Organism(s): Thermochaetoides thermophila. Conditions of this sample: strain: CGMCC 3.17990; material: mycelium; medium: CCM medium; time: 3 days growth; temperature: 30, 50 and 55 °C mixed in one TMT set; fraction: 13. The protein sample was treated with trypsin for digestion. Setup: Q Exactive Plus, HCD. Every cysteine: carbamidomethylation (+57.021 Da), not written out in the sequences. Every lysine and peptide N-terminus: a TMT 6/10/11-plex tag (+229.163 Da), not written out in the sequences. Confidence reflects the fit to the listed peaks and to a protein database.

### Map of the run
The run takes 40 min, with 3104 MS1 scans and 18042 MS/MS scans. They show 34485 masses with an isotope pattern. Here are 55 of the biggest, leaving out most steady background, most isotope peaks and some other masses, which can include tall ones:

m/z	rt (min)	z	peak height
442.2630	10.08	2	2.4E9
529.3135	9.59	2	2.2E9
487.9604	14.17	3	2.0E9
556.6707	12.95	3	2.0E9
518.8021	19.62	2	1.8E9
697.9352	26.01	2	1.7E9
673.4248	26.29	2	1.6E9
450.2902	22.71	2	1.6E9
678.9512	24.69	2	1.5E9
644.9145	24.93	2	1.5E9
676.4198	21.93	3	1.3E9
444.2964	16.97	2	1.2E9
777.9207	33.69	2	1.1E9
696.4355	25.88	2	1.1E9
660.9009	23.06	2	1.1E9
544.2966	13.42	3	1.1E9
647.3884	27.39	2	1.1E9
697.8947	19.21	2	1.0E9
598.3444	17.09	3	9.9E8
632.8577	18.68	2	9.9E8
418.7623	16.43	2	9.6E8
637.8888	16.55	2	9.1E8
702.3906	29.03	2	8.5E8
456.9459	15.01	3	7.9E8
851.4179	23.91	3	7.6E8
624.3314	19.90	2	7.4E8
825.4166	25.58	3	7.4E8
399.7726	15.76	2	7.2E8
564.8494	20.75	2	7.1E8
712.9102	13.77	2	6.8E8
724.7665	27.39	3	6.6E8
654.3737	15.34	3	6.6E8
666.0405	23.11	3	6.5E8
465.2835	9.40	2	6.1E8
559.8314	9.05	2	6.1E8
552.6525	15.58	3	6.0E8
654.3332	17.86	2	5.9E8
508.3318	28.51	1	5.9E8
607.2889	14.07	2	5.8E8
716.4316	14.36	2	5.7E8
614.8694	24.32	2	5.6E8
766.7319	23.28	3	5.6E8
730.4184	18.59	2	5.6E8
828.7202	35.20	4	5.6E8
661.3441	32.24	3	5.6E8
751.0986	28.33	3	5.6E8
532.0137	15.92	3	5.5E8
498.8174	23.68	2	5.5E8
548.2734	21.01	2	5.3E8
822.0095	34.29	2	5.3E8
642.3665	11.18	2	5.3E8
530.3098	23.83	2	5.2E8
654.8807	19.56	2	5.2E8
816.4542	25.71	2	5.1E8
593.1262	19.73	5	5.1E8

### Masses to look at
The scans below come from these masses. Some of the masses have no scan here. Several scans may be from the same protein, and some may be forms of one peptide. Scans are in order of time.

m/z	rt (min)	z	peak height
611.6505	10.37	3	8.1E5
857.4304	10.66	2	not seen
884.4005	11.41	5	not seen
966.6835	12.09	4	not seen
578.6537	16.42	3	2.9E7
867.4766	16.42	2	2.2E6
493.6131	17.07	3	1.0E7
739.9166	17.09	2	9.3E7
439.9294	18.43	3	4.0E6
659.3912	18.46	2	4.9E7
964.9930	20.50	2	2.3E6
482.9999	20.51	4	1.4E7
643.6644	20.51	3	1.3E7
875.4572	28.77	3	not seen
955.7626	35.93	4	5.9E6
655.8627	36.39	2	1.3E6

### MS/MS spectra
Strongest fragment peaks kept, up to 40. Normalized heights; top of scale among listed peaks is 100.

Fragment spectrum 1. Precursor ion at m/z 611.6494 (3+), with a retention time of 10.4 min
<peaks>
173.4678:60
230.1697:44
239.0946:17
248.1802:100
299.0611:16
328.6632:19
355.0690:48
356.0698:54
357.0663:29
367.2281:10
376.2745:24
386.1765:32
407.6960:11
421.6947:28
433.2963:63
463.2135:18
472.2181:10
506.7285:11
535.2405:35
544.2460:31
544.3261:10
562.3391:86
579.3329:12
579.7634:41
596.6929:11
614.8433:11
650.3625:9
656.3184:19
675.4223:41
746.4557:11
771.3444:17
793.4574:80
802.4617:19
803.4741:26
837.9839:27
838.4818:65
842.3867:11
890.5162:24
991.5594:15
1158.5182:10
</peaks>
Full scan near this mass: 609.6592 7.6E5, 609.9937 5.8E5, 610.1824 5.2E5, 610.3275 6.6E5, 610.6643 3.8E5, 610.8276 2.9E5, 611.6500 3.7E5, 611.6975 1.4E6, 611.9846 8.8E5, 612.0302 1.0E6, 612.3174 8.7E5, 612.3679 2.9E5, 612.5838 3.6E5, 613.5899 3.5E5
Possible identities:
  SSHDN(deam)ATSGAIEGK | 99%
Marked peaks: cleaved tag (230.1697), b4 2+ (328.6632), y1 (376.2745), b5 2+ (386.1765), b6 2+ (421.6947), y2 (433.2963), b7-H2O 2+ (463.2135), b7 2+ (472.2181), b8-H2O 2+ (506.7285), b9-H2O 2+ (535.2405), b9 2+ (544.2460), y3-H2O (544.3261), y3 (562.3391), b10 2+ (579.7634), b4 (656.3184), y4 (675.4223), y5 (746.4557), b5 (771.3444), y6 (803.4741), b6 (842.3867), y7 (890.5162), y8 (991.5594), b10 (1158.5182)

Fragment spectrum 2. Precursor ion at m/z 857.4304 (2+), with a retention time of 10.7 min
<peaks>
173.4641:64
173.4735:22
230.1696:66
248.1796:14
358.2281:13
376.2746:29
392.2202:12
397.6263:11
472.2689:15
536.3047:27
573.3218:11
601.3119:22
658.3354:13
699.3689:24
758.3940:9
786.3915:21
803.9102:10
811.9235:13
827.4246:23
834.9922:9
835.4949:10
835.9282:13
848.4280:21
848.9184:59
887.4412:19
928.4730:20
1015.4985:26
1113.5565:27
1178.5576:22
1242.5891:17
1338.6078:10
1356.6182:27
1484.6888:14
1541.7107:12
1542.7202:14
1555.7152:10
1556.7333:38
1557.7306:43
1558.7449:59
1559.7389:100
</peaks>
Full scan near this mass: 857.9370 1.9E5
Possible identities:
  GANEGQTQYCK | 99%
Marked peaks: cleaved tag (230.1696), b2 (358.2281), y1 (376.2746), b3 (472.2689), y2 (536.3047), a4 (573.3218), b4 (601.3119), b5 (658.3354), y3 (699.3689), a6 (758.3940), b6 (786.3915), y4 (827.4246), precursor-H2O 2+ (848.4280), precursor-NH3 2+ (848.9184), b7 (887.4412), y5 (928.4730), b8 (1015.4985), y7 (1113.5565), b9 (1178.5576), y8 (1242.5891), b10 (1338.6078)

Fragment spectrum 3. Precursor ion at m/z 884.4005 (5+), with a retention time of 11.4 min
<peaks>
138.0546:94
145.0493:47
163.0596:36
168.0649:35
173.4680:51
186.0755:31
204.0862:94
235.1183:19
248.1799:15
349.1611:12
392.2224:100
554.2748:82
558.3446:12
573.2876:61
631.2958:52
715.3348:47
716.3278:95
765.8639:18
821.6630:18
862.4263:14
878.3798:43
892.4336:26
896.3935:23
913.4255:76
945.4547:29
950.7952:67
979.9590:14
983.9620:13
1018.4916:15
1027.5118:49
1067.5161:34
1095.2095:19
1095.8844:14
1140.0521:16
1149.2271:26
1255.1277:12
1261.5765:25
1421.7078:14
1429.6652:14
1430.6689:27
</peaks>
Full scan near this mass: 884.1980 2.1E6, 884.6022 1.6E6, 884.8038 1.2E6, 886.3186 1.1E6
Possible identities:
  GNFTNTPGVTPAPHNPQDHFNR carrying about 1769 Da of N-glycan of unsettled composition, taking the precursor as the M+2 isotope peak | 90%
Marked peaks: oxonium HexNAc fragment (138.0546), oxonium HexNAc-2H2O (168.0649), oxonium HexNAc-H2O (186.0755), oxonium HexNAc (204.0862), int PH (235.1183), int PHN (349.1611), y4 (573.2876), y10 2+ (631.2958), y12 2+ (715.3348), y13 2+ (765.8639), y16 2+ (892.4336), y7-NH3 (896.3935), y7 (913.4255), Y1 3+ (950.7952), Y2 3+ (1018.4916), y10 (1261.5765), y12 (1429.6652)

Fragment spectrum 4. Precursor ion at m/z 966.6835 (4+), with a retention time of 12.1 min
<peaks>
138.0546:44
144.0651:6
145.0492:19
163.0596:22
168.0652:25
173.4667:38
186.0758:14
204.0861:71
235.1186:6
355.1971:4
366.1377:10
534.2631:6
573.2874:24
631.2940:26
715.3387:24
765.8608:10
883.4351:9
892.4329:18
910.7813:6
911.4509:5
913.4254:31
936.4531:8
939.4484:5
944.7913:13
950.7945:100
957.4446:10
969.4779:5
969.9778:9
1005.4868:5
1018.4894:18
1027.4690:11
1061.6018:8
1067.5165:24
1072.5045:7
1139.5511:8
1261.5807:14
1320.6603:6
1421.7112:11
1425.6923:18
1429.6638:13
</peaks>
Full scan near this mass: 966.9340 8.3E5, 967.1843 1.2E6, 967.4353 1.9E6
Possible identities:
  GN(HexNAc2Hex5)FTNTPGVTPAPHNPQDHFNR | 90%
Marked peaks: oxonium HexNAc fragment (138.0546), oxonium HexNAc fragment (144.0651), oxonium HexNAc-2H2O (168.0652), oxonium HexNAc-H2O (186.0758), oxonium HexNAc (204.0861), int PH (235.1186), int TPGV (355.1971), oxonium HexHexNAc (366.1377), y4 (573.2874), y10 2+ (631.2940), y12 2+ (715.3387), y13 2+ (765.8608), y16-H2O 2+ (883.4351), y16 2+ (892.4329), y7 (913.4254), Y1 3+ (950.7945), Y2 3+ (1018.4894), y8 (1027.4690), Y3 3+ (1072.5045), y10 (1261.5807), Y1 2+ (1425.6923), y12 (1429.6638)

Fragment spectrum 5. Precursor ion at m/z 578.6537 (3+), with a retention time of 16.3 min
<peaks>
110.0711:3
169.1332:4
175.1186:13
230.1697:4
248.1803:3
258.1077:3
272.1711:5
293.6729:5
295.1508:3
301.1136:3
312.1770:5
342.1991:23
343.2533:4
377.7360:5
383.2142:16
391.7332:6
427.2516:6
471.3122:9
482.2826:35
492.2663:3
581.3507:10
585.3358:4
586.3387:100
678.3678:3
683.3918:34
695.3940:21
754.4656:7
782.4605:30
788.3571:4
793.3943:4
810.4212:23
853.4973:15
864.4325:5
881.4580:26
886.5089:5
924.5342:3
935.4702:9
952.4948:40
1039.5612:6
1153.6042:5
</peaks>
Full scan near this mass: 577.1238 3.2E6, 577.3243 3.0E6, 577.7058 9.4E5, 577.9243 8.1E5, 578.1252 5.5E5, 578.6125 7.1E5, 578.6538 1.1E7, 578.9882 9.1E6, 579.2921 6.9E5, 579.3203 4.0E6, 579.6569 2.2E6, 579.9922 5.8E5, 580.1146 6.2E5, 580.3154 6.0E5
Possible identities:
  LQDPVAADNVVAHR | 99%
Marked peaks: imm. H (110.0711), y1 (175.1186), cleaved tag (230.1697), int AAD (258.1077), y2-NH3 (295.1508), int ADN (301.1136), y2 (312.1770), b1 (343.2533), y3 (383.2142), b2 (471.3122), y4 (482.2826), y5 (581.3507), b3 (586.3387), y6-NH3 (678.3678), b4 (683.3918), y6 (695.3940), a5 (754.4656), b5 (782.4605), y7-NH3 (793.3943), y7 (810.4212), b6 (853.4973), y8-NH3 (864.4325), y8 (881.4580), b7 (924.5342), y9-NH3 (935.4702), y9 (952.4948), b8 (1039.5612), b9 (1153.6042)

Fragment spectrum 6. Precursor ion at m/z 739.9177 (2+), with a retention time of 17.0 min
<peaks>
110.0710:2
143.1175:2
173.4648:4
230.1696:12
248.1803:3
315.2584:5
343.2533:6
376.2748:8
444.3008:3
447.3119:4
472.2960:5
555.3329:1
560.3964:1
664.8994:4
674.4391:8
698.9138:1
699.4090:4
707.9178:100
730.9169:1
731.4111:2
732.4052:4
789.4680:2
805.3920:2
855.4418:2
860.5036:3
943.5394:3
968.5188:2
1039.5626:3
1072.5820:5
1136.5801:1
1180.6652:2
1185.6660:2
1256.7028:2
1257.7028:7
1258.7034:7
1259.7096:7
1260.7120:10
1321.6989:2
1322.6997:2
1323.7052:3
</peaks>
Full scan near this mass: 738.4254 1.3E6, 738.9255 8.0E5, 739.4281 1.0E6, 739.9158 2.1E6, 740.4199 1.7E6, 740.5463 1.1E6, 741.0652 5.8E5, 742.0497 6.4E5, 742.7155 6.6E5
Possible identities:
  IEM(ox)ADNLAK | 99%
Marked peaks: cleaved tag (230.1696), a1 (315.2584), b1 (343.2533), y1 (376.2748), a2 (444.3008), y2 (447.3119), b2 (472.2960), b3-CH4SO (555.3329), y3 (560.3964), y4 (674.4391), precursor-CH4SO 2+ (707.9178), precursor-H2O 2+ (730.9169), y5 (789.4680), b5 (805.3920), b6-CH4SO (855.4418), y6 (860.5036), y7-CH4SO (943.5394), b7-CH4SO (968.5188), b8-CH4SO (1039.5626), y8-CH4SO (1072.5820), y8 (1136.5801)

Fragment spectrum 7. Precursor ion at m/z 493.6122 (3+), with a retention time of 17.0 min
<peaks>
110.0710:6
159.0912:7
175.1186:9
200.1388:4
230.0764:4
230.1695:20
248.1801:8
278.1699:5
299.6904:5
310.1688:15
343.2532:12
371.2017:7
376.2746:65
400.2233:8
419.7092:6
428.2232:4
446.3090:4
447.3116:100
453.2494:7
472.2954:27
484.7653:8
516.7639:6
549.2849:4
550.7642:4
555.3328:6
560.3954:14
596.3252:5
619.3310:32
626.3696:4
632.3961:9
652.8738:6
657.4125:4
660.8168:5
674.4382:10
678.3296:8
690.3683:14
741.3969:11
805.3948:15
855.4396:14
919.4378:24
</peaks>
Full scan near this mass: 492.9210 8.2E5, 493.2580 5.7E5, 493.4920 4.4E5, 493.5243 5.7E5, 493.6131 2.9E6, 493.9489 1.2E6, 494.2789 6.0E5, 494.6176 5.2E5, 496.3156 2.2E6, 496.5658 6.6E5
Same neutral mass as scan 6, at another charge and at about the same time. Shared peaks include scan 6's b1, b2, b5, y1, y2, y3 and y4.
Possible identities:
  IEM(ox)ADNLAK | 99%
Marked peaks: int DN (230.0764), cleaved tag (230.1695), b1 (343.2532), y1 (376.2746), y2 (447.3116), b2 (472.2954), b3-CH4SO (555.3328), y3 (560.3954), b3 (619.3310), b4-CH4SO (626.3696), y4-NH3 (657.4125), y4 (674.4382), b4 (690.3683), b5-CH4SO (741.3969), b5 (805.3948), b6-CH4SO (855.4396), b6 (919.4378)

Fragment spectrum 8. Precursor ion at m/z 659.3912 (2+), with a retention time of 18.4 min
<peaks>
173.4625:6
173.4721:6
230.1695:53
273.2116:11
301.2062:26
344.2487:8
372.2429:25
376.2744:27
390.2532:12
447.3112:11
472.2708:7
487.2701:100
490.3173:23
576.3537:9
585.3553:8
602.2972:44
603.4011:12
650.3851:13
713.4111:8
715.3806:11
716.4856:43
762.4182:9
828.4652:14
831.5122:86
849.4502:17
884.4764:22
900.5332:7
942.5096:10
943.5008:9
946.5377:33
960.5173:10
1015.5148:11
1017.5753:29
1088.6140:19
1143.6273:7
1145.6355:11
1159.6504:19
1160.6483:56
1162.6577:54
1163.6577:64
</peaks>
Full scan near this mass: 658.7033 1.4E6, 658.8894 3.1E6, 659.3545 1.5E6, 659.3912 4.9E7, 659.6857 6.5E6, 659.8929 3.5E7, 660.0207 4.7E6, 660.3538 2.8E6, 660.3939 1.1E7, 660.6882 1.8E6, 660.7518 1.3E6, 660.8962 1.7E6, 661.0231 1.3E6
Possible identities:
  AAN(deam)DLLNK | 99%
Marked peaks: cleaved tag (230.1695), a1 (273.2116), b1 (301.2062), a2 (344.2487), b2 (372.2429), y1 (376.2744), b3 (487.2701), y2 (490.3173), b4 (602.2972), y3 (603.4011), precursor-H2O 2+ (650.3851), b5 (715.3806), y4 (716.4856), b6 (828.4652), y5 (831.5122), b7 (942.5096), y6 (946.5377), y7 (1017.5753)

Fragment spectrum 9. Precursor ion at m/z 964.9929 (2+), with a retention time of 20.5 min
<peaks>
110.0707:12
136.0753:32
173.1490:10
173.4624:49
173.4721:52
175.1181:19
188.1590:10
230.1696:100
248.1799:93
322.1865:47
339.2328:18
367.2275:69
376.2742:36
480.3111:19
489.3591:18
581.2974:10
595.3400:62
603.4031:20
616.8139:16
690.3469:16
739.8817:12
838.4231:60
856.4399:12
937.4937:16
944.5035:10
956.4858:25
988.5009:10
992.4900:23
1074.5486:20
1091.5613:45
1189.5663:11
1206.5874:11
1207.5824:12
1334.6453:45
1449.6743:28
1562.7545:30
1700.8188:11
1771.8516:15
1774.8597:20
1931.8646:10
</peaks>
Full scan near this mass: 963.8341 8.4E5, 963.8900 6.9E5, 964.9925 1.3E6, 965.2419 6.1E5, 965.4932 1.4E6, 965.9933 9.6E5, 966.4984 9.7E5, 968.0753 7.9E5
Possible identities:
  HIDQDVHSAFVEFR | 99%
Marked peaks: imm. H (110.0707), y1 (175.1181), cleaved tag (230.1696), y2 (322.1865), a1 (339.2328), b1 (367.2275), b2 (480.3111), b8 2+ (581.2974), b3 (595.3400), b9 2+ (616.8139), b10 2+ (690.3469), b11 2+ (739.8817), b5 (838.4231), b6 (937.4937), precursor-NH3 2+ (956.4858), y8 (992.4900), b7 (1074.5486), y9 (1091.5613), y10-NH3 (1189.5663), y10 (1206.5874), y10 M+1 (1207.5824), y11 (1334.6453), y12 (1449.6743), y13 (1562.7545)

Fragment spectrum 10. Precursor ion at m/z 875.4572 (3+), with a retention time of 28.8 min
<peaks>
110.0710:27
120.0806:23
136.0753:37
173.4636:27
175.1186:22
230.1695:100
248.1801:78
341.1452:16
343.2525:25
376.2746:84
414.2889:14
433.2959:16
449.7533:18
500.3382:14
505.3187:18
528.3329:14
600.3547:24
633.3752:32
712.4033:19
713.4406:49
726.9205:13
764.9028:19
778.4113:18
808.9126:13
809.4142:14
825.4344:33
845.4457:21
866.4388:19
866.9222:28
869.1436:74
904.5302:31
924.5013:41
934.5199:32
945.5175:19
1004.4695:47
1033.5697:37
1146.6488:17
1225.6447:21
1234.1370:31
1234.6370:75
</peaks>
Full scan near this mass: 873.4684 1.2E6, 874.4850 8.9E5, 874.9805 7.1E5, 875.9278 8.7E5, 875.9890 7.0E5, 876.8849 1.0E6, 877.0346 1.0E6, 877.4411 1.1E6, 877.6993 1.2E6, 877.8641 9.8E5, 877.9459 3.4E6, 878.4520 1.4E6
Possible identities: unknown

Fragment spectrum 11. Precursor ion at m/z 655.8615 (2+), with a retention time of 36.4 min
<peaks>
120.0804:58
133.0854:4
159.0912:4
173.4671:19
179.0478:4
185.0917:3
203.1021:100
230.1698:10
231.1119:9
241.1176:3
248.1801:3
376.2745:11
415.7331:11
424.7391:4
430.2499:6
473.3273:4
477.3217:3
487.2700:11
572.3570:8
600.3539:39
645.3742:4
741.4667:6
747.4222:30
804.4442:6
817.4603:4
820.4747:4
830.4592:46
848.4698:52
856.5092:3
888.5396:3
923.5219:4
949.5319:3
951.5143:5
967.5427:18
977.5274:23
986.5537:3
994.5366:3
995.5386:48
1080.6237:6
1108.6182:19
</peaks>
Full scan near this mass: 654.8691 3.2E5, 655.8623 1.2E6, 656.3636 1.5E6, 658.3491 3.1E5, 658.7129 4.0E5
Possible identities:
  AEGIFTFLPS | 99%
Marked peaks: imm. F (120.0804), y2-H2O (185.0917), y2 (203.1021), cleaved tag (230.1698), b2 (430.2499), b3 (487.2700), a4 (572.3570), b4 (600.3539), b5 (747.4222), a6 (820.4747), b6-H2O (830.4592), b6 (848.4698), a7 (967.5427), b7-H2O (977.5274), b7 (995.5386), a8 (1080.6237), b8 (1108.6182)

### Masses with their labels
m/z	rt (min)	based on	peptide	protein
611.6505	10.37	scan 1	SSHDN(deam)ATSGAIEGK	Mitochondrial outer membrane protein porin (G0SEB1)
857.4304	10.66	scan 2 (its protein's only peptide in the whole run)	GANEGQTQYCK	VASt domain-containing protein (G0S8K0) (rests on one peptide)
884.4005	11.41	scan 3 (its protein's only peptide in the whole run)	GNFTNTPGVTPAPHNPQDHFNR plus an N-glycan near 1769 Da; its composition is open, taking the precursor as the M+2 isotope peak	Uncharacterized protein (G0SEK2) (rests on one peptide)
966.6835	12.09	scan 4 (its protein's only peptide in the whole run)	GN(HexNAc2Hex5)FTNTPGVTPAPHNPQDHFNR	Uncharacterized protein (G0SEK2) (rests on one peptide)
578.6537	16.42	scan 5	LQDPVAADNVVAHR	Uncharacterized protein (G0SC49)
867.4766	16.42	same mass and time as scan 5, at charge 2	LQDPVAADNVVAHR	Uncharacterized protein (G0SC49)
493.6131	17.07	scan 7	IEM(ox)ADNLAK	Mitochondrial outer membrane protein porin (G0SEB1)
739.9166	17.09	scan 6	IEM(ox)ADNLAK	Mitochondrial outer membrane protein porin (G0SEB1)
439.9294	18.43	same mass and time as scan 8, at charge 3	AAN(deam)DLLNK	Mitochondrial outer membrane protein porin (G0SEB1)
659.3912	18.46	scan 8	AAN(deam)DLLNK	Mitochondrial outer membrane protein porin (G0SEB1)
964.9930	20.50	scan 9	HIDQDVHSAFVEFR	Uncharacterized protein (G0SC49)
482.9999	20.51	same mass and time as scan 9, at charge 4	HIDQDVHSAFVEFR	Uncharacterized protein (G0SC49)
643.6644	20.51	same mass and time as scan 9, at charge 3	HIDQDVHSAFVEFR	Uncharacterized protein (G0SC49)
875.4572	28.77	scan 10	unknown	-
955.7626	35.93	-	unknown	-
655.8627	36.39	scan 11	AEGIFTFLPS	Mitochondrial outer membrane protein porin (G0SEB1)

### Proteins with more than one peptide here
- Scans 1, 6, 7, 8 and 11: 4 peptides of Mitochondrial outer membrane protein porin (CTHT_0063120, G0SEB1, Chaetomium thermophilum). These scans cover residues 12-19, 47-60, 84-92 and 96-105 of its 283 residues.
- Scans 5 and 9: 2 peptides of Uncharacterized protein (CTHT_0055930, G0SC49, Chaetomium thermophilum). These scans cover residues 4-17 and 336-349 of its 392 residues.